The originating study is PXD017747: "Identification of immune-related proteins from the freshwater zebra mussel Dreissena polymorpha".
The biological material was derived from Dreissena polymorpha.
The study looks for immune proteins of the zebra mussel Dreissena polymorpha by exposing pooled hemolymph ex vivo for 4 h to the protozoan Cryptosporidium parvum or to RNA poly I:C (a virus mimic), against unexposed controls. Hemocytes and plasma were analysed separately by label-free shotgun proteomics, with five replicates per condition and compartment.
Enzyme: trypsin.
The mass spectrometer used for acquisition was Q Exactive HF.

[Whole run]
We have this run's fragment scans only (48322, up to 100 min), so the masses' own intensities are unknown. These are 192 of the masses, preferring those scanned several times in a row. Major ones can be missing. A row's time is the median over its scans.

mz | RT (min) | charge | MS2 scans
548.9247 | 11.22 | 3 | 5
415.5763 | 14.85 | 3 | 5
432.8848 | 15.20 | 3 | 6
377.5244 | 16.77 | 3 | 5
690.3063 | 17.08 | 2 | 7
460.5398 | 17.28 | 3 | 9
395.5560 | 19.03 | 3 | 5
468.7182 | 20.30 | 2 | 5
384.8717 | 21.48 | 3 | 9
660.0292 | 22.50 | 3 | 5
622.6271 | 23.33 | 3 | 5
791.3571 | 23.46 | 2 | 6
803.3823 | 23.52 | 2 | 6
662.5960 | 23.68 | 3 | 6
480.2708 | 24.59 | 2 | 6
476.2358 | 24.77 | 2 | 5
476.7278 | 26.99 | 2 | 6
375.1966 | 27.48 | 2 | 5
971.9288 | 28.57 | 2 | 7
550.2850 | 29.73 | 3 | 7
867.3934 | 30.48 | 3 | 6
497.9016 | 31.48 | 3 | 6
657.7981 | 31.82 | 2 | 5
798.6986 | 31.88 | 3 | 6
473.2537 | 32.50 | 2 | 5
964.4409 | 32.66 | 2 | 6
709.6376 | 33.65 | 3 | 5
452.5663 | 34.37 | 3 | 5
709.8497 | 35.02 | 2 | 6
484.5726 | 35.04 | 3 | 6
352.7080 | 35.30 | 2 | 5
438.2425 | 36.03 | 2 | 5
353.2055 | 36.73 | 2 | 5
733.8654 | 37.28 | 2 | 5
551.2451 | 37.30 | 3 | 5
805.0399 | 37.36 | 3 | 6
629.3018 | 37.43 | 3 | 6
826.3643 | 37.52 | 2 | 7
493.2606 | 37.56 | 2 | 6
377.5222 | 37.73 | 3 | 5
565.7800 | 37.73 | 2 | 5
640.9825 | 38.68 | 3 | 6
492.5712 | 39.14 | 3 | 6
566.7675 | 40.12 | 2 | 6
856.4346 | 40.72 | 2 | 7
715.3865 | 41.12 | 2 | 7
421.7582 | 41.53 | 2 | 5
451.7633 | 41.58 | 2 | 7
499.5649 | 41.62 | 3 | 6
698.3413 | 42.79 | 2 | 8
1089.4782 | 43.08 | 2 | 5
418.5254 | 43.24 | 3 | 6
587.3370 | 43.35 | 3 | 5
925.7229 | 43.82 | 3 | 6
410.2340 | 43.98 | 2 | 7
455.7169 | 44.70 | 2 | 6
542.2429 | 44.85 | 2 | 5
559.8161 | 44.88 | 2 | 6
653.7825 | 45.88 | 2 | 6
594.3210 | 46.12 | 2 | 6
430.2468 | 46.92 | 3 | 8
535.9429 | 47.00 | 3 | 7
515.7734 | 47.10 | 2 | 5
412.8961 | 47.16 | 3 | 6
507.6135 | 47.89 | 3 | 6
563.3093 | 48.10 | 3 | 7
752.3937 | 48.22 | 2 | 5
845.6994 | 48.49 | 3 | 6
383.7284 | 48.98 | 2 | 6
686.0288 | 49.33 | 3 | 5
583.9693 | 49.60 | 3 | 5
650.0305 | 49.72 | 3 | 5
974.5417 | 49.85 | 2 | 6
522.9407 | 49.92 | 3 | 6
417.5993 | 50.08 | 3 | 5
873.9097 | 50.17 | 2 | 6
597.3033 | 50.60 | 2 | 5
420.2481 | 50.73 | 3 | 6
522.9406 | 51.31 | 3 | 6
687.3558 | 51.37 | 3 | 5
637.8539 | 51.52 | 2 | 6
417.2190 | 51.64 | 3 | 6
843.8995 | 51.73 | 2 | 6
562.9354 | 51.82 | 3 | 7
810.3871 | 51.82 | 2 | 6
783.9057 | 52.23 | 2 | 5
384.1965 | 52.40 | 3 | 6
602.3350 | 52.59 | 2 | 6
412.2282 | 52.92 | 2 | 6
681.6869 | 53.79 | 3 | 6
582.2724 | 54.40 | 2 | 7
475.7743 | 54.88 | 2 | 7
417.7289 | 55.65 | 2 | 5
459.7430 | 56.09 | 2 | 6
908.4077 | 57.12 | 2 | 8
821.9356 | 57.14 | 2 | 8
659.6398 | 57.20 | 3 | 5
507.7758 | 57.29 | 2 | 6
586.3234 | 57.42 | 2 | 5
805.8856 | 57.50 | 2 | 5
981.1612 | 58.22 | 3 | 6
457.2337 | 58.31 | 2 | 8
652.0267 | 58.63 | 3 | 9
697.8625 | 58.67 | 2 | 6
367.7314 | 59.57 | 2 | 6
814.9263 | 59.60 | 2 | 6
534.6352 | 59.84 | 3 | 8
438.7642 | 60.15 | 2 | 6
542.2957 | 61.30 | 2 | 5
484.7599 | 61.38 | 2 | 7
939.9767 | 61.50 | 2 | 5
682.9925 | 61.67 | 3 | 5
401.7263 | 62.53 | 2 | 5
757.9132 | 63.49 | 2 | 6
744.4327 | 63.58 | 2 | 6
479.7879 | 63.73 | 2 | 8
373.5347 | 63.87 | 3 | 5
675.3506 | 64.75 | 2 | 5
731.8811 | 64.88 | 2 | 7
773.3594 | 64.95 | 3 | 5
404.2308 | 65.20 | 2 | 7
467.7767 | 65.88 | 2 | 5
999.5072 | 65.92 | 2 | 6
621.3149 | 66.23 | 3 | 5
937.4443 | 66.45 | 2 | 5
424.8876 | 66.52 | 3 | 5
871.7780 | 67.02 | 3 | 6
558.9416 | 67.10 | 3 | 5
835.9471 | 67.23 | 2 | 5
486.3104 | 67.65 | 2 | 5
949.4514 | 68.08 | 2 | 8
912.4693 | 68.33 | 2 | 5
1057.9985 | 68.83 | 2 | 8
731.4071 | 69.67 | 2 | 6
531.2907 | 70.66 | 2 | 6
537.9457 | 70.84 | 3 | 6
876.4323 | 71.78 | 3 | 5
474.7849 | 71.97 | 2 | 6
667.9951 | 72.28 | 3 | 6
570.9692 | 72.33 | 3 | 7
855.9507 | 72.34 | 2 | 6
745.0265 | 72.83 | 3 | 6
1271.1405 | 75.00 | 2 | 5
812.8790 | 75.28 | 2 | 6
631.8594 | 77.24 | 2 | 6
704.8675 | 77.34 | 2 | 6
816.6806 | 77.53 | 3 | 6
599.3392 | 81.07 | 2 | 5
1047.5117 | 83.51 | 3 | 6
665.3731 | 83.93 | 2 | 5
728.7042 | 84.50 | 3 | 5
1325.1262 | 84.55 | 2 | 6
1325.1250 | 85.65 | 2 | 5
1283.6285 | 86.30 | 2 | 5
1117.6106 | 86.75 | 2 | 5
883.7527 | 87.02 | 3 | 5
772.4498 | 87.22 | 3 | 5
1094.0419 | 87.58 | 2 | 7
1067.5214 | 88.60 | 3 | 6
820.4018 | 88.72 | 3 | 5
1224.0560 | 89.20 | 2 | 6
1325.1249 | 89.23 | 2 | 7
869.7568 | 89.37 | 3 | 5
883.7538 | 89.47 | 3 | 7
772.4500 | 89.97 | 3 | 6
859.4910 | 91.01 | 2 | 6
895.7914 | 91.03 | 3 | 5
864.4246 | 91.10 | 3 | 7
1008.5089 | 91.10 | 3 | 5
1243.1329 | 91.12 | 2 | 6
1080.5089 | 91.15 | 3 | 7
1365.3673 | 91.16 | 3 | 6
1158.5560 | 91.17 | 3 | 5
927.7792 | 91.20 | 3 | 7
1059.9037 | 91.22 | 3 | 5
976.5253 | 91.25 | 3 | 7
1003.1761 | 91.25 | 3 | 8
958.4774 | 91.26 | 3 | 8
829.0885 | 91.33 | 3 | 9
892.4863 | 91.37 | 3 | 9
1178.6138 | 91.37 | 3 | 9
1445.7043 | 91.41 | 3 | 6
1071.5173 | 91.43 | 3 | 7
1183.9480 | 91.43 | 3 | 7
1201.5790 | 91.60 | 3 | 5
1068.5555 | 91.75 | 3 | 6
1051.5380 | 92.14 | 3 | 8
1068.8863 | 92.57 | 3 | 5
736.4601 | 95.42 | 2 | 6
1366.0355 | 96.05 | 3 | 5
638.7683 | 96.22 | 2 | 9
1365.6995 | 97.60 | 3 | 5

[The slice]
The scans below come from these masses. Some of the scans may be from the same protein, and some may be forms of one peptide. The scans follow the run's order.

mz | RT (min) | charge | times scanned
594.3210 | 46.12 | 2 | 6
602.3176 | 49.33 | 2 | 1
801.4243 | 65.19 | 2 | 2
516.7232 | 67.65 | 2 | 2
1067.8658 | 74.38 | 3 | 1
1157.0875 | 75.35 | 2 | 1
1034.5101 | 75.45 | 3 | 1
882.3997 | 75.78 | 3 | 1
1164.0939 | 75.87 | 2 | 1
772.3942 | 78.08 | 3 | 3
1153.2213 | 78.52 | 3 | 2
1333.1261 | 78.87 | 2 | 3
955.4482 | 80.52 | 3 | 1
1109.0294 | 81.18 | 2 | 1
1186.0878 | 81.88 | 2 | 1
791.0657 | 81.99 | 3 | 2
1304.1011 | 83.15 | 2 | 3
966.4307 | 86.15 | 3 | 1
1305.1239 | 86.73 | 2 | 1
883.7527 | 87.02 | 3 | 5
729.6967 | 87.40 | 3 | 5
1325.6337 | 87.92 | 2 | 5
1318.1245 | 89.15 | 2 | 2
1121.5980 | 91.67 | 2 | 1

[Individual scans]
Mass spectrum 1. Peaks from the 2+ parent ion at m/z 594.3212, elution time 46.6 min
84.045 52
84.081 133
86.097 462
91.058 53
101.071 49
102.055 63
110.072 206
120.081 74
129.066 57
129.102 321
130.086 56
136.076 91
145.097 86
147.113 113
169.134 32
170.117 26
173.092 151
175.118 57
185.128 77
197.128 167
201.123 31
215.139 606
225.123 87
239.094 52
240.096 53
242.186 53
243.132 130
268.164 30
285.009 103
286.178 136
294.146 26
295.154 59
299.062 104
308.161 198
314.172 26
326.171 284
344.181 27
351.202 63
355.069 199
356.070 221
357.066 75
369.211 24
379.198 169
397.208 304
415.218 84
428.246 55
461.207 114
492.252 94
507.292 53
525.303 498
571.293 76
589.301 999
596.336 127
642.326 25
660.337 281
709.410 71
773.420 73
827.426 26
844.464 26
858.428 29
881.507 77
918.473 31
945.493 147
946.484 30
Assignments: immonium E-18 at 84.045; immonium K-17 at 84.081; immonium L/I at 86.097; a1 at 102.055; y1-18 at 129.102; y1-17 at 130.086; internal TA-28 at 145.097; y1 at 147.113; internal TA at 173.092; internal AL at 185.128; a2 at 215.139; b2-18 at 225.123; b2 at 243.132; internal ITA-18 at 268.164; internal ITA at 286.178; y2 at 294.146; y5^2 at 295.154; b3-18 at 326.171; b3 at 344.181; b4-18 at 397.208; b4 at 415.218; y4-64 at 428.246; y4 at 492.252; y5-64 at 525.303; y5-18 at 571.293; y5 at 589.301; y6-64 at 596.336; y6-18 at 642.326; y6 at 660.337; y7 at 773.420; y8-17 at 827.426; y8 at 844.464; y9-64 at 881.507; y9 at 945.493
Rank 1: EITALAPPTM[Oxidation]K, probability 99%
From: Actin (DPMN_090930, A0A9D4KZI6)

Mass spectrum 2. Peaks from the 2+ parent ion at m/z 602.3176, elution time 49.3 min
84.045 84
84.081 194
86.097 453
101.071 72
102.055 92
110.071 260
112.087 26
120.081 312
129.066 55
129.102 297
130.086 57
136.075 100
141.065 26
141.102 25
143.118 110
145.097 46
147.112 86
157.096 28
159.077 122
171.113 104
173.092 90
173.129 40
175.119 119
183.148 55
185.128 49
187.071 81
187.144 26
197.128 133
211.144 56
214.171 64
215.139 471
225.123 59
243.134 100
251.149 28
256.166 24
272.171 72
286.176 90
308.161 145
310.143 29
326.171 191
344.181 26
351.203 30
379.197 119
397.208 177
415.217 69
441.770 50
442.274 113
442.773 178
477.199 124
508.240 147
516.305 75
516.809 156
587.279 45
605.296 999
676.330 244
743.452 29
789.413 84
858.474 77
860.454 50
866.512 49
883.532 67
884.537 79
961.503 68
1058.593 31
Against scan 1, the neutral mass is about 15.99 Da heavier. Recurring here: that scan's b2, b3, b4 and y1. Moved by the same mass: scan 1's y2 to 310.143, y4 to 508.240, y5 to 605.296, y6 to 676.330, y7 to 789.413.
Assignments: immonium E-18 at 84.045; immonium K-17 at 84.081; immonium L/I at 86.097; a1 at 102.055; y1-18 at 129.102; y1-17 at 130.086; internal TA-28 at 145.097; y1 at 147.112; internal TA at 173.092; internal AL at 185.128; a2 at 215.139; b2-18 at 225.123; b2 at 243.134; internal ALA at 256.166; internal ITA at 286.176; y2 at 310.143; b3-18 at 326.171; b3 at 344.181; b4-18 at 397.208; b4 at 415.217; y4 at 508.240; y5-18 at 587.279; y5 at 605.296; y6 at 676.330; y7 at 789.413; y8 at 860.454; y9 at 961.503
Rank 1: EITALAPPTM[Dioxidation]K, probability 90%
From: Actin (DPMN_090930, A0A9D4KZI6)

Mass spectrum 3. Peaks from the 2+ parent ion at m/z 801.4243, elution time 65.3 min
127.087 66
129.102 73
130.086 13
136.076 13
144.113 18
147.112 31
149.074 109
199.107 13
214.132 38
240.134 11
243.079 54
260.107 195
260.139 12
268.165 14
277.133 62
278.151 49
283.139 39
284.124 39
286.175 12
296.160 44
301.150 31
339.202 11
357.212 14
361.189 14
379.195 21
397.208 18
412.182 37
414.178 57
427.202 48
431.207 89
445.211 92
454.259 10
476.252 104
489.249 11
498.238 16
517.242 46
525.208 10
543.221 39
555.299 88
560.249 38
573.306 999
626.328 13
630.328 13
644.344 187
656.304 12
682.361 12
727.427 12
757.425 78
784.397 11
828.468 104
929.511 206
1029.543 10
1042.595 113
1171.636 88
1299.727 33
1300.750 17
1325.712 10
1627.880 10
Assignments: y1-18 at 129.102; y1-17 at 130.086; y1 at 147.112; internal PT at 199.107; b2-17 at 243.079; b2 at 260.107; internal ITA-18 at 268.165; y2 at 278.151; internal K[Carbamyl]E-18 at 283.139; internal ITA at 286.175; internal PPT at 296.160; internal K[Carbamyl]E at 301.150; internal TALA at 357.212; y3-18 at 361.189; b3-17 at 414.178; internal PPTM at 427.202; b3 at 431.207; y4 at 476.252; b4-17 at 543.221; y5-18 at 555.299; b4 at 560.249; y5 at 573.306; y6-18 at 626.328; y6 at 644.344; b5-17 at 656.304; y7 at 757.425; y8 at 828.468; y9 at 929.511; b9 at 1029.543; y10 at 1042.595; y11 at 1171.636; y12-17 at 1325.712
Rank 1: MQK[Carbamyl]EITALAPPTMK, probability 90%
From: Actin (DPMN_090930, A0A9D4KZI6)

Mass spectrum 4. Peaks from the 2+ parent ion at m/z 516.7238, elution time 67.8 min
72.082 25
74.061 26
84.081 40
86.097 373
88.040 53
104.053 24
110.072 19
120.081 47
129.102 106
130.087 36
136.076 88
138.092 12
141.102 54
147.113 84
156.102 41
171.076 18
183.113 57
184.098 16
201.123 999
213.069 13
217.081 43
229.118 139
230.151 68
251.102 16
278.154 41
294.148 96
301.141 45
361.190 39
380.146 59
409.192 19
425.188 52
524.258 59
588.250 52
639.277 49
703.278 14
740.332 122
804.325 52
Assignments: immonium T at 74.061; immonium K-17 at 84.081; immonium L/I at 86.097; a1 at 88.040; immonium M at 104.053; y1-18 at 129.102; y1-17 at 130.087; immonium Y at 136.076; y1 at 147.113; a2 at 201.123; internal TD at 217.081; b2 at 229.118; y2-64 at 230.151; y2 at 294.148; y3-64 at 361.190; internal TDY at 380.146; y3 at 425.188; y4 at 588.250; y5-64 at 639.277; y5 at 703.278; y6-64 at 740.332; y6 at 804.325
Rank 1: DLTDYMM[Oxidation]K, probability 55% / DLTDYM[Oxidation]MK, probability 40%
From: Actin (DPMN_090930, A0A9D4KZI6)

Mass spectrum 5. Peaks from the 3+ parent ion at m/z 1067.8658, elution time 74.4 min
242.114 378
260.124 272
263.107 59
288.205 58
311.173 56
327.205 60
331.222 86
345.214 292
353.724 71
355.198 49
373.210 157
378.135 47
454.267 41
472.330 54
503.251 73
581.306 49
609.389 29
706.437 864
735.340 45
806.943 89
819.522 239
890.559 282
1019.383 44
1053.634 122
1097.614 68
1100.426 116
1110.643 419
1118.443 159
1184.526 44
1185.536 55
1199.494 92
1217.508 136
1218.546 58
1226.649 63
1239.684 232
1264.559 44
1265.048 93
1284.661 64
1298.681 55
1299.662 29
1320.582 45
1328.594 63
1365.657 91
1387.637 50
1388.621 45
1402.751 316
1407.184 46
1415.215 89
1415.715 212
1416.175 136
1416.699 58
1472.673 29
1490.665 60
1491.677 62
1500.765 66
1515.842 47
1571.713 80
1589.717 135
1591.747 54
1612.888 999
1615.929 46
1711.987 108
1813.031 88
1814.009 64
Assignments: b3-18 at 242.114; b3 at 260.124; internal VM[Dioxidation] at 263.107; y2 at 288.205; y6-17^2 at 345.214; y6^2 at 353.724; b4-18 at 355.198; b4 at 373.210; internal VM[Dioxidation]D at 378.135; b5-18 at 454.267; y4 at 472.330; internal PIYE at 503.251; y5 at 609.389; y6 at 706.437; y14^2 at 806.943; y7 at 819.522; y8 at 890.559; y9 at 1053.634; y10 at 1110.643; y23^2 at 1226.649; y11 at 1239.684; b26^2 at 1365.657; y12 at 1402.751; y26^2 at 1415.215; y26^2 M+1 at 1415.715; b15 at 1490.665; b15 M+1 at 1491.677; y13 at 1515.842; b16-18 at 1571.713; b16 at 1589.717; y14 at 1612.888; y15 at 1711.987; y16 at 1813.031
Rank 1: TTGIVM[Dioxidation]DSGDGVSHTVPIYEGYALPHAILR, probability 85%
From: Actin (DPMN_090930, A0A9D4KZI6)

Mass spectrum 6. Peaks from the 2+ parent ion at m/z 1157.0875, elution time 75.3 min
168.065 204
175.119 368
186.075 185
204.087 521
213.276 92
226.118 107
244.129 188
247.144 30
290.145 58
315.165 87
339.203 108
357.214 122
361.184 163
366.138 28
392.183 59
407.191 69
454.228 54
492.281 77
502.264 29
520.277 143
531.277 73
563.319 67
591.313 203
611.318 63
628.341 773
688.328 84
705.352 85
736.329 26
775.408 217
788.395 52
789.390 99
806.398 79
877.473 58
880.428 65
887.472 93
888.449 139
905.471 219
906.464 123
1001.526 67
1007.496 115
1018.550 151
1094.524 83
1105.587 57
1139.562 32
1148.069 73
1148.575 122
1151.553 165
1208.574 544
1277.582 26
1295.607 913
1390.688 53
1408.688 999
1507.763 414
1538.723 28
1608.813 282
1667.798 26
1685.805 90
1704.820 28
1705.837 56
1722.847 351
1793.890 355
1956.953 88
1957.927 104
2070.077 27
Assignments: y1 at 175.119; b2-18 at 226.118; b2 at 244.129; y2 at 290.145; internal NTV at 315.165; b3-18 at 339.203; b3 at 357.214; y3 at 361.184; internal DLY at 392.183; internal PGIAD at 454.228; a4 at 492.281; b4-18 at 502.264; b4 at 520.277; a5 at 563.319; b5 at 591.313; y6-17 at 611.318; y6 at 628.341; b6-17 at 688.328; b6 at 705.352; y7 at 775.408; b7-18 at 788.395; b7 at 806.398; a8 at 877.473; b8-18 at 887.472; b8-17 at 888.449; b8 at 905.471; b9-17 at 1001.526; y9 at 1007.496; b9 at 1018.550; y10 at 1094.524; b10 at 1105.587; precursor-18^2 at 1148.069; precursor-17^2 at 1148.575; y11 at 1151.553; y12 at 1208.574; y13-18 at 1277.582; y13 at 1295.607; b14-17 at 1390.688; y14 at 1408.688; y15 at 1507.763; y16 at 1608.813; b16-18 at 1667.798; b16 at 1685.805; y17-18 at 1704.820; y17-17 at 1705.837; y17 at 1722.847; y18 at 1793.890; y19 at 1956.953
Rank 1: KDLYANTVLSGGSTMFPGIADR, probability 90%
From: Actin (DPMN_090930, A0A9D4KZI6)

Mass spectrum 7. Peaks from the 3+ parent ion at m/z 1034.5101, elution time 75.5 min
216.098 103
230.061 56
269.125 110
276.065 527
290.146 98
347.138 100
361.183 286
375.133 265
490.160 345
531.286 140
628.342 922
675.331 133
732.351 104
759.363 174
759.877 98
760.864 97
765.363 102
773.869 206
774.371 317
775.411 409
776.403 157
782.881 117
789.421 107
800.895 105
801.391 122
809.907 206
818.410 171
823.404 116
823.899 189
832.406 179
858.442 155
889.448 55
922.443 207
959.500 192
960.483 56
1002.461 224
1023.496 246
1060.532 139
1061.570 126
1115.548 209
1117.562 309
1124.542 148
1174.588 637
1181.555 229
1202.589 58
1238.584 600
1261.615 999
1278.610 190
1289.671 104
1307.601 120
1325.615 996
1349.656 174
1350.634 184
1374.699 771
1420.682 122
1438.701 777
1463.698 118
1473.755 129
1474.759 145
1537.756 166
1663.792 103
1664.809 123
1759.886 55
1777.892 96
Assignments: internal NT at 216.098; b2 at 276.065; y2 at 290.146; a3 at 347.138; y3 at 361.183; b3 at 375.133; b4 at 490.160; y5 at 531.286; y6 at 628.342; b11^2 at 675.331; b12^2 at 732.351; y15-17^2 at 760.864; b13-18^2 at 773.869; b13-17^2 at 774.371; y7 at 775.411; b13^2 at 782.881; b14-18^2 at 823.404; b14-17^2 at 823.899; b14^2 at 832.406; y8-64 at 858.442; y8 at 922.443; y9-64 at 959.500; b8 at 1002.461; y9 at 1023.496; b9 at 1115.548; y11-64 at 1117.562; y10 at 1124.542; y12-64 at 1174.588; y11 at 1181.555; y12 at 1238.584; y13-64 at 1261.615; b10 at 1278.610; y13-18 at 1307.601; y13 at 1325.615; b11 at 1349.656; y14-64 at 1374.699; y14-18 at 1420.682; y14 at 1438.701; b12 at 1463.698; y15 at 1537.756; b14 at 1663.792; b14 M+1 at 1664.809; b15-17 at 1759.886
Rank 1: C[Carbamidomethyl]DVDIRKDLYANTVLSGGTTM[Oxidation]FPGIADR, probability 99%
From: a variant or close relative of Actin (DPMN_090930, A0A9D4KZI6)

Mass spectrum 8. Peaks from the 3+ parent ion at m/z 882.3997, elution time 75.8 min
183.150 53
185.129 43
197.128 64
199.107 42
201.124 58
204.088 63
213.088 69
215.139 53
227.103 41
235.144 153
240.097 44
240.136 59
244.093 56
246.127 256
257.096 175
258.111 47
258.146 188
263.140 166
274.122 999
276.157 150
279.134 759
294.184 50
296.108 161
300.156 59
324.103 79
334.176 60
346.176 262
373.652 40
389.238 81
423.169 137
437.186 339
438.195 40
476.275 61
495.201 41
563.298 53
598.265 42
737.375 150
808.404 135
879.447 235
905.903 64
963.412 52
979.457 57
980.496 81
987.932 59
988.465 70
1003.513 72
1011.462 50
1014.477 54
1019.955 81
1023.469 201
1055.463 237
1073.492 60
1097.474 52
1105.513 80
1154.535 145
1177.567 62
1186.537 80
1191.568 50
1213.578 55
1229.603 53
Assignments: internal AL at 185.129; internal SL at 201.124; internal YV-28 at 235.144; internal QE-18 at 240.097; a2 at 246.127; internal QE at 258.111; y2-18 at 258.146; internal YV at 263.140; b2 at 274.122; y2 at 276.157; internal C[Carbamidomethyl]Y-28 at 296.108; internal ALD at 300.156; internal C[Carbamidomethyl]Y at 324.103; internal YVA at 334.176; y3 at 389.238; internal C[Carbamidomethyl]YV at 423.169; b3 at 437.186; y4 at 476.275; y5 at 563.298; y7 at 737.375; y8 at 808.404; y9 at 879.447; y16^2 at 905.903; y17^2 at 963.412; y10 at 980.496; y18^2 at 1019.955; y19^2 at 1055.463; y21^2 at 1186.537
Rank 1: LC[Carbamidomethyl]YVALDFEQEMKTAASSSSLEK and a calcium ion in place of two protons (+37.947 Da), position not fixed by the fragments, probability 90%
From: a variant or close relative of Actin (DPMN_090930, A0A9D4KZI6)

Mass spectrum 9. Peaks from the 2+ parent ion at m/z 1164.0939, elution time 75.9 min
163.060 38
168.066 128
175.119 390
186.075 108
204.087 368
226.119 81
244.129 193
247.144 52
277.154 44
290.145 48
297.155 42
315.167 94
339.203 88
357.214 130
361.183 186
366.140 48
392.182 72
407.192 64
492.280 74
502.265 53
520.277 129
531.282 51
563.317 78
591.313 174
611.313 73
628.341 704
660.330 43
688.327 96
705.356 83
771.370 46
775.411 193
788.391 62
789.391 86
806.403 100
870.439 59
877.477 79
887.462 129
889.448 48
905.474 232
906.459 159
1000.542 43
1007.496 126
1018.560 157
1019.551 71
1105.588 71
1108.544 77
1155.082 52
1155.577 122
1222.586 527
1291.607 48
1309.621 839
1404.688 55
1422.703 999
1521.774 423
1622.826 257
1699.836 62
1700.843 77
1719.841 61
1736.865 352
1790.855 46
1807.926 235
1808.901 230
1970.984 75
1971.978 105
Against scan 7, the neutral mass is about 774.34 Da lighter. Recurring here: that scan's y2, y3, y6 and y7.
Assignments: y1 at 175.119; b2-18 at 226.119; b2 at 244.129; internal LY at 277.154; y2 at 290.145; internal NTV-18 at 297.155; internal NTV at 315.167; b3-18 at 339.203; b3 at 357.214; y3 at 361.183; internal DLY at 392.182; a4 at 492.280; b4-18 at 502.265; b4 at 520.277; a5 at 563.317; b5 at 591.313; y6-17 at 611.313; y6 at 628.341; b6-17 at 688.327; b6 at 705.356; y7 at 775.411; b7-18 at 788.391; b7 at 806.403; a8 at 877.477; b8-18 at 887.462; b8 at 905.474; y8 at 906.459; b9-18 at 1000.542; y9 at 1007.496; b9 at 1018.560; b10 at 1105.588; y10 at 1108.544; precursor-18^2 at 1155.082; precursor-17^2 at 1155.577; y12 at 1222.586; y13-18 at 1291.607; y13 at 1309.621; b14-17 at 1404.688; y14 at 1422.703; y15 at 1521.774; y16 at 1622.826; b16 at 1699.836; b16 M+1 at 1700.843; y17-17 at 1719.841; y17 at 1736.865
Rank 1: KDLYANTVLSGGTTMFPGIADR, probability 99%
From: a variant or close relative of Actin (DPMN_090930, A0A9D4KZI6)

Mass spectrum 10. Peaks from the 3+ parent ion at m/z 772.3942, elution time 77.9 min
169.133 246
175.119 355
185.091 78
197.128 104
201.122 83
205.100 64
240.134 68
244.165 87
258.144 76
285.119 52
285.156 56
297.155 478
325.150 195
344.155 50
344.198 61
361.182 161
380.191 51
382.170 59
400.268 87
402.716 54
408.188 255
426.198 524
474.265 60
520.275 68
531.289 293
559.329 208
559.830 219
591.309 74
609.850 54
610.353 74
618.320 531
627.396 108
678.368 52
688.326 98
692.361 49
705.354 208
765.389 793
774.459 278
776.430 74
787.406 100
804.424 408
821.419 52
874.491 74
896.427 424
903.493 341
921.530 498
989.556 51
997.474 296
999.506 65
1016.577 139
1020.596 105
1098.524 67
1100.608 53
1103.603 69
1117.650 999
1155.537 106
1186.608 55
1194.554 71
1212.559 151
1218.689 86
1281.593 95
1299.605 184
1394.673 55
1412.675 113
Assignments: y1 at 175.119; internal LS at 201.122; internal LSG-18 at 240.134; internal LSG at 258.144; internal ANV at 285.156; y3-17 at 344.155; y3 at 361.182; b7^2 at 402.716; y4 at 474.265; b4 at 520.275; y5 at 531.289; b5 at 591.309; y6 at 618.320; b6-17 at 688.326; b6 at 705.354; y7 at 765.389; a7 at 776.430; b7-17 at 787.406; b7 at 804.424; y8 at 896.427; b8 at 903.493; y9 at 997.474; b9 at 1016.577; y10 at 1098.524; b10 at 1103.603; y11 at 1155.537; y12-18 at 1194.554; y12 at 1212.559; y13-18 at 1281.593; y13 at 1299.605; y14-18 at 1394.673; y14 at 1412.675
Rank 1: KDLYANVVLSGGTTMFSGIADR, probability 99%
From: a variant or close relative of Actin (DPMN_090930, A0A9D4KZI6)

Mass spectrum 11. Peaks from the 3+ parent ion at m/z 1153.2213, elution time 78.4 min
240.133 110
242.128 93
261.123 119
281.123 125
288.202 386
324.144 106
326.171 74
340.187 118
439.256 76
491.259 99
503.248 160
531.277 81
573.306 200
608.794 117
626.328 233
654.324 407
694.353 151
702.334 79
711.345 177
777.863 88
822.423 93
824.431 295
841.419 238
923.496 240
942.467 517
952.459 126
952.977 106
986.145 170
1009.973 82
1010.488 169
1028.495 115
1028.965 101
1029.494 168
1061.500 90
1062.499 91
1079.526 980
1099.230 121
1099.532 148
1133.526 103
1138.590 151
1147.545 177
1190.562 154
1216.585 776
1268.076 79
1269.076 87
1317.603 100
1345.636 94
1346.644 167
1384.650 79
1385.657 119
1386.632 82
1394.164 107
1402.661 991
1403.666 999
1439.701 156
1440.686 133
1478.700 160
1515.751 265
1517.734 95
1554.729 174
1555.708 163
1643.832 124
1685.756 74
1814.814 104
Assignments: b2 at 261.123; internal E[Methyl]H at 281.123; y2 at 288.202; internal WH at 324.144; internal PIE[Methyl]H at 491.259; y9^2 at 608.794; a5 at 626.328; b5 at 654.324; y5 at 694.353; b6 at 711.345; b13^2 at 777.863; y12^2 at 822.423; b7 at 824.431; y6 at 841.419; b8 at 923.496; y7 at 942.467; y14^2 at 952.459; y15^2 at 1009.973; b17^2 at 1028.495; y8-17 at 1062.499; y8 at 1079.526; b10 at 1138.590; precursor-17^3 at 1147.545; y9 at 1216.585; y19^2 at 1268.076; y20^2 at 1317.603; y10-18 at 1384.650; y10-18 M+1 at 1385.657; y10 at 1402.661; y10 M+1 at 1403.666; b12 at 1439.701; y11 at 1515.751; b13 at 1554.729; y12 at 1643.832; b14 at 1685.756; b15 at 1814.814
Rank 1: YPIE[Methyl]HGIVTNWDDMEKIWHHTFYNELR, probability 75%
From: Actin (DPMN_090930, A0A9D4KZI6), if the peptide is right

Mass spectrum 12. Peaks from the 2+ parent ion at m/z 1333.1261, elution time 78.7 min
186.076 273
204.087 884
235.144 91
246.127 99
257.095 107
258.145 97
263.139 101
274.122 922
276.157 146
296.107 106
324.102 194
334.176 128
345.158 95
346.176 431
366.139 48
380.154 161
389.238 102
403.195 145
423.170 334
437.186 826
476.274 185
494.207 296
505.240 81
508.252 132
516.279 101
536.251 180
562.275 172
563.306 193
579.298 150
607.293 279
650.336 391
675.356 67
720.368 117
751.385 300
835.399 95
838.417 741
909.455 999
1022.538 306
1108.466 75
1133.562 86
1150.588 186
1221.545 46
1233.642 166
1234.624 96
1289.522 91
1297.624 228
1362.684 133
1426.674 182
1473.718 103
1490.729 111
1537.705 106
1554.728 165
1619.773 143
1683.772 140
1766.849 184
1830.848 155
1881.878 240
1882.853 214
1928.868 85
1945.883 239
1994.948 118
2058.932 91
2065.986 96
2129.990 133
Assignments: internal YV-28 at 235.144; a2 at 246.127; y2-18 at 258.145; internal YV at 263.139; b2 at 274.122; y2 at 276.157; internal C[Carbamidomethyl]Y-28 at 296.107; internal C[Carbamidomethyl]Y at 324.102; internal YVA at 334.176; y3 at 389.238; internal C[Carbamidomethyl]YV at 423.170; b3 at 437.186; y4 at 476.274; internal C[Carbamidomethyl]YVA at 494.207; b4 at 536.251; y5 at 563.306; a5 at 579.298; b5 at 607.293; y6 at 650.336; b6 at 720.368; y7 at 751.385; b7 at 835.399; y8 at 838.417; y9 at 909.455; y10 at 1022.538; y11-17 at 1133.562; y11 at 1150.588; b10-18 at 1221.545; y12-64 at 1233.642; y12 at 1297.624; y13-64 at 1362.684; y13 at 1426.674; y14-64 at 1490.729; y14-17 at 1537.705; y14 at 1554.728; y15-64 at 1619.773; y15 at 1683.772; y16-64 at 1766.849; y16 at 1830.848; y17-64 at 1881.878; y17-17 at 1928.868; y17 at 1945.883; y18-64 at 1994.948; y18 at 2058.932; y19-64 at 2065.986; y19 at 2129.990
Rank 1: LC[Carbamidomethyl]YVALDFEQEM[Oxidation]QIASTSSSLEK, probability 99%
From: a variant or close relative of Actin (DPMN_090930, A0A9D4KZI6)

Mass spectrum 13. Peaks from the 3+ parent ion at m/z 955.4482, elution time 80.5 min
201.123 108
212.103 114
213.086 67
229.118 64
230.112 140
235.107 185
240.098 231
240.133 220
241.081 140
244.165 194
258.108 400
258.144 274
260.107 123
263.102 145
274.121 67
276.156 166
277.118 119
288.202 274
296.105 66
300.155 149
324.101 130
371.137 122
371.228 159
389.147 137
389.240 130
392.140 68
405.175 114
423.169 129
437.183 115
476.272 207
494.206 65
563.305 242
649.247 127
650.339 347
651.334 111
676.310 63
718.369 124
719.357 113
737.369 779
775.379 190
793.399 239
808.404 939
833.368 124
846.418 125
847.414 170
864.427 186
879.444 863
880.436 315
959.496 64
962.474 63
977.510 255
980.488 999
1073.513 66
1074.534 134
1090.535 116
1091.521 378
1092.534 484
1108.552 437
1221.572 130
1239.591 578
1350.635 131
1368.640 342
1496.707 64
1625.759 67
Assignments: internal SL at 201.123; internal QT-18 at 212.103; internal LD at 229.118; internal QT at 230.112; internal DF-28 at 235.107; internal EQ-18 at 240.098; b2-18 at 240.133; internal EQ at 258.108; b2 at 258.144; internal MQ at 260.107; internal DF at 263.102; internal LC[Carbamidomethyl] at 274.121; y2 at 276.156; internal FE at 277.118; internal C[Carbamidomethyl]Y-28 at 296.105; internal ALD at 300.155; internal C[Carbamidomethyl]Y at 324.101; internal QEM-18 at 371.137; b3 at 371.228; internal QEM at 389.147; y3 at 389.240; internal FEQ at 405.175; internal C[Carbamidomethyl]YV at 423.169; internal LC[Carbamidomethyl]Y at 437.183; y4 at 476.272; internal C[Carbamidomethyl]YVA at 494.206; y5 at 563.305; y6 at 650.339; b5-18 at 676.310; y7-18 at 719.357; y7 at 737.369; b6-18 at 775.379; b6 at 793.399; y8 at 808.404; b7-18 at 846.418; b7-17 at 847.414; b7 at 864.427; y9 at 879.444; b8-18 at 959.496; y10-18 at 962.474; b8 at 977.510; y10 at 980.488; b9-18 at 1074.534; y11-18 at 1090.535; y11-17 at 1091.521; b9 at 1092.534; y11 at 1108.552; y12-18 at 1221.572; b10 at 1239.591; b11-18 at 1350.635; b11 at 1368.640; b12 at 1496.707; b13 at 1625.759
Rank 1: EKLC[Carbamidomethyl]YVALDFEQEMQTAASSSSLEK, probability 99%
From: a variant or close relative of Actin (DPMN_090930, A0A9D4KZI6)

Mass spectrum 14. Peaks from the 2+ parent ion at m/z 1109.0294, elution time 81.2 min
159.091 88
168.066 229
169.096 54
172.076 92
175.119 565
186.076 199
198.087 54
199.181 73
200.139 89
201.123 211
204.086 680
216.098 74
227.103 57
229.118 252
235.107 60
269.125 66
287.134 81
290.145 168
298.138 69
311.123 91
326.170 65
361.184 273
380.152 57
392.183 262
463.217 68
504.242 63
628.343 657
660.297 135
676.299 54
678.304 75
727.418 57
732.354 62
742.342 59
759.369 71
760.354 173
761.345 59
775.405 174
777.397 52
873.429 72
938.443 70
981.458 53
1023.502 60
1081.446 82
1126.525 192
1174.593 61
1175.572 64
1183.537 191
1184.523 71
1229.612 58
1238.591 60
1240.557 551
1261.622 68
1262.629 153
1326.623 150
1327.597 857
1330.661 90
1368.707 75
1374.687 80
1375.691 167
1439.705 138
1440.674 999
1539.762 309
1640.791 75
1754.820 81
Relative to scan 6, this peptide measures about 96.12 Da lighter. The peaks in common include that scan's y1, y2, y3, y6 and y7.
Assignments: y1 at 175.119; internal NT-18 at 198.087; a2 at 201.123; internal NT at 216.098; b2 at 229.118; internal YA at 235.107; internal ANT-18 at 269.125; internal ANT at 287.134; y2 at 290.145; y3 at 361.184; b3 at 392.183; b4 at 463.217; y6 at 628.343; b6-18 at 660.297; b6 at 678.304; b7-18 at 759.369; b7-17 at 760.354; y7 at 775.405; b8-17 at 873.429; y8 at 938.443; y10 at 1126.525; y11 at 1183.537; y12 at 1240.557; b13-18 at 1261.622; y13 at 1327.597; y14 at 1440.674; y15 at 1539.762; y16 at 1640.791; y17 at 1754.820
Rank 1: DLYANTVLSGGSTM[Dioxidation]FPGIADR, probability 90%
From: Actin (DPMN_090930, A0A9D4KZI6)

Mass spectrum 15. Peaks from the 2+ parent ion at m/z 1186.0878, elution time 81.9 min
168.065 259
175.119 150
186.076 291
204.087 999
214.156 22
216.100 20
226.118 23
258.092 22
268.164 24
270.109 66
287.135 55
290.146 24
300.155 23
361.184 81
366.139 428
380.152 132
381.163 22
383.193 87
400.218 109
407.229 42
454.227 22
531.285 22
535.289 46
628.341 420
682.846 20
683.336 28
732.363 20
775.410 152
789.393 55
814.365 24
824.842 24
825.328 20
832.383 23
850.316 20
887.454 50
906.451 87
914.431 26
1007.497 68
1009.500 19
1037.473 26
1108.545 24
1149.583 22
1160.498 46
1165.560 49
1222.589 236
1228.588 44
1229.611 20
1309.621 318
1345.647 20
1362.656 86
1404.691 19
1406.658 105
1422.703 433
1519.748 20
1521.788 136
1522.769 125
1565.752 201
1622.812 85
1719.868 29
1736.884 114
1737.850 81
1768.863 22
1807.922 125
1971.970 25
Assignments: y1 at 175.119; b2-18 at 226.118; y2 at 290.146; y3 at 361.184; y5 at 531.285; y6 at 628.341; y7 at 775.410; y8 at 906.451; y9 at 1007.497
Rank 1: KDLWSNVVMSGGSTMFPGIADR with an M+3 precursor, probability 75% / KDLWSN[Deamidated]VVMSGGSTMFPGIADR with an M+2 precursor, probability 10%
From: a variant or close relative of Actin (DPMN_090930, A0A9D4KZI6)

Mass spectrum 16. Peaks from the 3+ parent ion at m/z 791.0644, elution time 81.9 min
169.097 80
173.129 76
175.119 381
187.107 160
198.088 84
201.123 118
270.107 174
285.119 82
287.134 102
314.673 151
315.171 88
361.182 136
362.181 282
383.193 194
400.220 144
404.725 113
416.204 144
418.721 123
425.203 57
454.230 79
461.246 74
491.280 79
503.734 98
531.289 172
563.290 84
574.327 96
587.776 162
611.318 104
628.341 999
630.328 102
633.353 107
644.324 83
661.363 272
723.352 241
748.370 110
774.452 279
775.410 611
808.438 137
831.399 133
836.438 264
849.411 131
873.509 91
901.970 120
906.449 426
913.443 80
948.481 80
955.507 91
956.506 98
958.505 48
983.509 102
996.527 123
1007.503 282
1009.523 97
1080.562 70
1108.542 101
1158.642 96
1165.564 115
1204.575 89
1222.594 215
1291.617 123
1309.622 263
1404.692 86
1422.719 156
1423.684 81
Assignments: y1 at 175.119; y6^2 at 314.673; y3 at 361.182; internal SNVV at 400.220; internal PGIAD at 454.230; y5 at 531.289; y6-17 at 611.318; y6 at 628.341; b5 at 630.328; y7 at 775.410; y8 at 906.449; y9 at 1007.503
Rank 1: KDLWSNVVMSGGSTMFPGIADR with an M+3 precursor, probability 85%
From: a variant or close relative of Actin (DPMN_090930, A0A9D4KZI6)

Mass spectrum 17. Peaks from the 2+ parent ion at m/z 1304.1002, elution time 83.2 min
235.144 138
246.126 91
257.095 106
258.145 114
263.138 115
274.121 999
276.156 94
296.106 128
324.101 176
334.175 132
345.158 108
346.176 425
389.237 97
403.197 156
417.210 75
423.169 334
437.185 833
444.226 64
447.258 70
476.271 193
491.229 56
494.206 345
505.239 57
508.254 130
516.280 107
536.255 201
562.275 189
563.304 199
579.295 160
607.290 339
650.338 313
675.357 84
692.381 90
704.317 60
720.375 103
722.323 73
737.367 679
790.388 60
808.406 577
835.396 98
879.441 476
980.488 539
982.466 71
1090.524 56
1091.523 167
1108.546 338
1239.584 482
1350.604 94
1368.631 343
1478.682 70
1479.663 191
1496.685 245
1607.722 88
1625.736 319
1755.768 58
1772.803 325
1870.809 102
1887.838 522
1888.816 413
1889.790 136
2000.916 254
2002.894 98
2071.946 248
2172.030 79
Relative to scan 13, the neutral mass is about 257.14 Da lighter. Recurring here: scan 13's y4, y5, y6, y7, y8, y9, y10 and y11. Moved by the same mass: that scan's b6 to 536.255 (b4 here), b7 to 607.290 (b5 here), b8 to 720.375 (b6 here), b9 to 835.396 (b7 here), b10 to 982.466 (b8 here).
Assignments: internal YV-28 at 235.144; a2 at 246.126; y2-18 at 258.145; internal YV at 263.138; b2 at 274.121; y2 at 276.156; internal C[Carbamidomethyl]Y-28 at 296.106; internal C[Carbamidomethyl]Y at 324.101; internal YVA at 334.175; y3 at 389.237; internal C[Carbamidomethyl]YV at 423.169; b3 at 437.185; internal YVAL at 447.258; y4 at 476.271; internal C[Carbamidomethyl]YVA at 494.206; b4 at 536.255; y5 at 563.304; a5 at 579.295; b5 at 607.290; y6 at 650.338; a6 at 692.381; b6 at 720.375; y7 at 737.367; y8-18 at 790.388; y8 at 808.406; b7 at 835.396; y9 at 879.441; y10 at 980.488; b8 at 982.466; y11-18 at 1090.524; y11-17 at 1091.523; y11 at 1108.546; b10 at 1239.584; b11-18 at 1350.604; b11 at 1368.631; y14-18 at 1478.682; y14-17 at 1479.663; y14 at 1496.685; y15-18 at 1607.722; y15 at 1625.736; y16-17 at 1755.768; y16 at 1772.803; b16 at 1870.809; y17 at 1887.838; y18 at 2000.916; y19 at 2071.946
Rank 1: LC[Carbamidomethyl]YVALDFEQEMQTAASSSSLEK, probability 99%
From: a variant or close relative of Actin (DPMN_090930, A0A9D4KZI6)

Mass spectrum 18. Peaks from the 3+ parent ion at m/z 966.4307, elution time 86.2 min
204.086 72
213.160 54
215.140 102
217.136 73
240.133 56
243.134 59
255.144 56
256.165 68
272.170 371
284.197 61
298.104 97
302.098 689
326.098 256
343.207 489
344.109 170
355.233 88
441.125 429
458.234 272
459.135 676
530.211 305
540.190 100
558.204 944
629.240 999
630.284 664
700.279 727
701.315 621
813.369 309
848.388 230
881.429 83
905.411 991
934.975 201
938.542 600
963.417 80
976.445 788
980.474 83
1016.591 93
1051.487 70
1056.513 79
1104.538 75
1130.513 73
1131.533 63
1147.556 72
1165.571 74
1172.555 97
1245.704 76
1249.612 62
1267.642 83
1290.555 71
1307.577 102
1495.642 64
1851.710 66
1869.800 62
Assignments: y2-17 at 255.144; internal AAL at 256.165; y2 at 272.170; internal ALV at 284.197; internal DDA at 302.098; y3 at 343.207; internal VAAL at 355.233; y4 at 458.234; y6 at 630.284; y7 at 701.315; y8 at 848.388; y9 at 905.411; y10 at 976.445; y11 at 1104.538
Rank 1: C[Carbamidomethyl]DDEVAALVVDNGSGMC[Carbamidomethyl]KAGFAGDDAPR, probability 90%
From: a variant or close relative of Actin (DPMN_090930, A0A9D4KZI6)

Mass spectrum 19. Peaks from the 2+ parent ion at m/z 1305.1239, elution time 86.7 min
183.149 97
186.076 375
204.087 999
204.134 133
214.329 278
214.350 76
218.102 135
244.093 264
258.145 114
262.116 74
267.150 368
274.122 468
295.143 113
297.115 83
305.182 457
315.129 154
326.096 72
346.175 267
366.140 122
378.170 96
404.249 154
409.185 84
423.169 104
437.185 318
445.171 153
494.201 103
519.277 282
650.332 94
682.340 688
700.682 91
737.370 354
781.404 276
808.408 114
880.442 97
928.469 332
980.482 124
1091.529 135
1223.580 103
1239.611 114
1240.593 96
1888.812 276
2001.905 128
Assignments: y2-18 at 258.145; b2 at 274.122; a3 at 409.185; b3 at 437.185; y6 at 650.332; y7 at 737.370; y8 at 808.408; y10 at 980.482; y12 at 1239.611
Rank 1: LC[Carbamidomethyl]YVALDFEQEMKTAASSSSLEK with an M+2 precursor, probability 90%
From: a variant or close relative of Actin (DPMN_090930, A0A9D4KZI6)

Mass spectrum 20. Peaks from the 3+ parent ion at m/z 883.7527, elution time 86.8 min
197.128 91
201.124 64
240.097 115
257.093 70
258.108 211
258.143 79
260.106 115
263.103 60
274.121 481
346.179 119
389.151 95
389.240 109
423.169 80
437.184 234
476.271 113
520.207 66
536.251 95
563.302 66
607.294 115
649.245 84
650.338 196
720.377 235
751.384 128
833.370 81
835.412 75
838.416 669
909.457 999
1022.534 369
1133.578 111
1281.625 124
Compared with scan 12, the neutral mass is about 16.00 Da lighter. The peaks in common include that scan's y3, y4, y5, y6, y7, y8, y9 and y10. Moved by the same mass: scan 12's y12 to 1281.625.
Assignments: internal SL at 201.124; internal EQ-18 at 240.097; internal EQ at 258.108; y2-18 at 258.143; internal MQ at 260.106; internal DF at 263.103; b2 at 274.121; internal QEM at 389.151; y3 at 389.240; internal C[Carbamidomethyl]YV at 423.169; b3 at 437.184; y4 at 476.271; internal DFEQ at 520.207; b4 at 536.251; y5 at 563.302; b5 at 607.294; y6 at 650.338; b6 at 720.377; y7 at 751.384; b7 at 835.412; y8 at 838.416; y9 at 909.457; y10 at 1022.534; y11-17 at 1133.578; y12 at 1281.625
Rank 1: LC[Carbamidomethyl]YVALDFEQEMQIASTSSSLEK, probability 99%
From: a variant or close relative of Actin (DPMN_090930, A0A9D4KZI6)

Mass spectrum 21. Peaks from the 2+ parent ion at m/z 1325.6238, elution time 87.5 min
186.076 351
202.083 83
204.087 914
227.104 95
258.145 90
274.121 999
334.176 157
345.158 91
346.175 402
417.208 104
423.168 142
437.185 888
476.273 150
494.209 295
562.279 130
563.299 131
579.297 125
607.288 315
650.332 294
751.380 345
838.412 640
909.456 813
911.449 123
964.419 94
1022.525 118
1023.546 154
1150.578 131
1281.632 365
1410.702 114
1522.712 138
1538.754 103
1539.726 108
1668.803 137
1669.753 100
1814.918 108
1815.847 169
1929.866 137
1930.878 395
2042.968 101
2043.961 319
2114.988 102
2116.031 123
Against scan 20, the neutral mass is about 1.00 Da heavier. Recurring here: scan 20's y4, y5, y6, y7, y8, y9, y10 and y12.
Assignments: y2-18 at 258.145; b2 at 274.121; internal YVA at 334.176; internal C[Carbamidomethyl]YV at 423.168; b3 at 437.185; y4 at 476.273; internal C[Carbamidomethyl]YVA at 494.209; y5 at 563.299; a5 at 579.297; b5 at 607.288; y6 at 650.332; y7 at 751.380; y8 at 838.412; y9 at 909.456; y10 at 1022.525; y11 at 1150.578; y12 at 1281.632; y13 at 1410.702; y14-17 at 1522.712; y14 at 1539.726; y16 at 1815.847; y17 at 1930.878; y18 at 2043.961; y19 at 2114.988
Rank 1: LC[Carbamidomethyl]YVALDFEQ[Deamidated]EMQIASTSSSLEK, probability 60% / LC[Carbamidomethyl]YVALDFEQEMQIASTSSSLEK with an M+1 precursor, probability 30%
From: a variant or close relative of Actin (DPMN_090930, A0A9D4KZI6)

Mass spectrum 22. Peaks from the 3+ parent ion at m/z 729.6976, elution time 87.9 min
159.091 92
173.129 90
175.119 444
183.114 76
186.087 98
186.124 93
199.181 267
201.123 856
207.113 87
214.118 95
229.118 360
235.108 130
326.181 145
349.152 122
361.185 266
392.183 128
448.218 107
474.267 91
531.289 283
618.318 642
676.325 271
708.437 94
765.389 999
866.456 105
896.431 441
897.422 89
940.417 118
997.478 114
Compared with scan 10, this peptide measures about 128.09 Da lighter. The peaks in common include scan 10's y1, y3, y4, y5, y6, y7, y8 and y9. Moved by the same mass: that scan's b4 to 392.183 (b3 here), b7 to 676.325 (b6 here).
Assignments: y1 at 175.119; internal AN at 186.087; internal NV-28 at 186.124; a2 at 201.123; internal YA-28 at 207.113; internal NV at 214.118; b2 at 229.118; internal YA at 235.108; internal YAN at 349.152; y3 at 361.185; b3 at 392.183; internal YANV at 448.218; y4 at 474.267; y5 at 531.289; y6 at 618.318; b6 at 676.325; y7 at 765.389; y8 at 896.431; y9 at 997.478
Rank 1: DLYANVVLSGGTTMFSGIADR, probability 99%
From: a variant or close relative of Actin (DPMN_090930, A0A9D4KZI6)

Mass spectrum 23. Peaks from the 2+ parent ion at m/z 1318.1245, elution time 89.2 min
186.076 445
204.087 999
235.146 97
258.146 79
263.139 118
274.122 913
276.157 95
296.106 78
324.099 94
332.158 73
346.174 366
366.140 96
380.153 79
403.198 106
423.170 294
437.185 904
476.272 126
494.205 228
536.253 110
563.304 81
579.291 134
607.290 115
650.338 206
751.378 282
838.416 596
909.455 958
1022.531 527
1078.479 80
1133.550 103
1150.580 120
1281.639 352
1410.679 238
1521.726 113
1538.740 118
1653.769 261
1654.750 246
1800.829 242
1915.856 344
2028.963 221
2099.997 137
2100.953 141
Assignments: internal YV-28 at 235.146; y2-18 at 258.146; internal YV at 263.139; b2 at 274.122; y2 at 276.157; internal C[Carbamidomethyl]Y-28 at 296.106; internal C[Carbamidomethyl]Y at 324.099; internal C[Carbamidomethyl]YV at 423.170; b3 at 437.185; y4 at 476.272; internal C[Carbamidomethyl]YVA at 494.205; b4 at 536.253; y5 at 563.304; b5 at 607.290; y6 at 650.338; y7 at 751.378; y8 at 838.416; y9 at 909.455; y10 at 1022.531; y11 at 1150.580; y12 at 1281.639; y13 at 1410.679; y14-17 at 1521.726; y14 at 1538.740; y15 at 1653.769; y16 at 1800.829; y17 at 1915.856; y18 at 2028.963; y19 at 2099.997
Rank 1: LC[Carbamidomethyl]YVALDFDQEMQIASTSSSLEK, probability 90%
From: Actin (DPMN_090930, A0A9D4KZI6)

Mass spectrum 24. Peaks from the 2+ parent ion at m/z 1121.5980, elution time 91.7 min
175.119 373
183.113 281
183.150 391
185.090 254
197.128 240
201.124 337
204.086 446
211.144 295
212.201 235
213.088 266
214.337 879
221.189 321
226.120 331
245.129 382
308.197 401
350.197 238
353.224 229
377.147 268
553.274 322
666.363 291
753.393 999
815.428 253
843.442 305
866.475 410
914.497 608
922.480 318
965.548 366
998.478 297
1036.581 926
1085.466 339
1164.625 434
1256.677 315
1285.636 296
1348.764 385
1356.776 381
Assignments: y1 at 175.119; y5 at 553.274; y6 at 666.363; y7 at 753.393; y8 at 866.475; y9 at 965.548; y10 at 1036.581; y13 at 1348.764
Rank 1: FNAPAMYVAIQAVLSLYASGR, probability 90%
From: a variant or close relative of Actin (DPMN_090930, A0A9D4KZI6)

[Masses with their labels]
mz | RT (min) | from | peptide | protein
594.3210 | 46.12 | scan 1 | EITALAPPTM[Oxidation]K | Actin (A0A9D4KZI6)
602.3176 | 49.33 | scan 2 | EITALAPPTM[Dioxidation]K | Actin (A0A9D4KZI6)
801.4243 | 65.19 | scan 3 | MQK[Carbamyl]EITALAPPTMK | Actin (A0A9D4KZI6)
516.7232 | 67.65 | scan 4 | DLTDYMM[Oxidation]K (site uncertain) | Actin (A0A9D4KZI6)
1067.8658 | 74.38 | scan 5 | TTGIVM[Dioxidation]DSGDGVSHTVPIYEGYALPHAILR | Actin (A0A9D4KZI6)
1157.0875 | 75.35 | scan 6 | KDLYANTVLSGGSTMFPGIADR | Actin (A0A9D4KZI6)
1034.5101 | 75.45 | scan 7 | C[Carbamidomethyl]DVDIRKDLYANTVLSGGTTM[Oxidation]FPGIADR | a variant or close relative of Actin (A0A9D4KZI6)
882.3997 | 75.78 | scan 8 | LC[Carbamidomethyl]YVALDFEQEMKTAASSSSLEK, carrying a calcium ion in place of two protons (+37.947 Da) at an undetermined site | a variant or close relative of Actin (A0A9D4KZI6)
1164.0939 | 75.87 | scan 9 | KDLYANTVLSGGTTMFPGIADR | a variant or close relative of Actin (A0A9D4KZI6)
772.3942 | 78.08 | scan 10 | KDLYANVVLSGGTTMFSGIADR | a variant or close relative of Actin (A0A9D4KZI6)
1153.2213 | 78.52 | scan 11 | YPIE[Methyl]HGIVTNWDDMEKIWHHTFYNELR (uncertain) | Actin (A0A9D4KZI6), if the peptide is right
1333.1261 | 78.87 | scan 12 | LC[Carbamidomethyl]YVALDFEQEM[Oxidation]QIASTSSSLEK | a variant or close relative of Actin (A0A9D4KZI6)
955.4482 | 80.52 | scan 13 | EKLC[Carbamidomethyl]YVALDFEQEMQTAASSSSLEK | a variant or close relative of Actin (A0A9D4KZI6)
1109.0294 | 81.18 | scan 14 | DLYANTVLSGGSTM[Dioxidation]FPGIADR | Actin (A0A9D4KZI6)
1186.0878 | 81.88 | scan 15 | KDLWSNVVMSGGSTMFPGIADR with an M+3 precursor (uncertain) | a variant or close relative of Actin (A0A9D4KZI6)
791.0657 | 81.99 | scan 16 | KDLWSNVVMSGGSTMFPGIADR with an M+3 precursor | a variant or close relative of Actin (A0A9D4KZI6)
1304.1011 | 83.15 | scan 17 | LC[Carbamidomethyl]YVALDFEQEMQTAASSSSLEK | a variant or close relative of Actin (A0A9D4KZI6)
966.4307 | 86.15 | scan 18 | C[Carbamidomethyl]DDEVAALVVDNGSGMC[Carbamidomethyl]KAGFAGDDAPR | a variant or close relative of Actin (A0A9D4KZI6)
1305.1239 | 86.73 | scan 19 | LC[Carbamidomethyl]YVALDFEQEMKTAASSSSLEK with an M+2 precursor | a variant or close relative of Actin (A0A9D4KZI6)
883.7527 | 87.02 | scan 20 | LC[Carbamidomethyl]YVALDFEQEMQIASTSSSLEK | a variant or close relative of Actin (A0A9D4KZI6)
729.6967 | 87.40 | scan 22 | DLYANVVLSGGTTMFSGIADR | a variant or close relative of Actin (A0A9D4KZI6)
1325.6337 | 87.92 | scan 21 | LC[Carbamidomethyl]YVALDFEQ[Deamidated]EMQIASTSSSLEK (uncertain) | a variant or close relative of Actin (A0A9D4KZI6)
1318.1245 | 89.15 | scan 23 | LC[Carbamidomethyl]YVALDFDQEMQIASTSSSLEK | Actin (A0A9D4KZI6)
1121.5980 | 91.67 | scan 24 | FNAPAMYVAIQAVLSLYASGR | a variant or close relative of Actin (A0A9D4KZI6)

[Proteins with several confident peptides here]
- Scans 1, 2, 3, 4, 5, 6, 7, 8, 9, 10, 12, 13, 14, 15, 16, 17, 18, 19, 20, 21, 22, 23 and 24: 18 peptides of Actin (DPMN_090930, A0A9D4KZI6) or of its close relatives. Scan 11 may belong here too.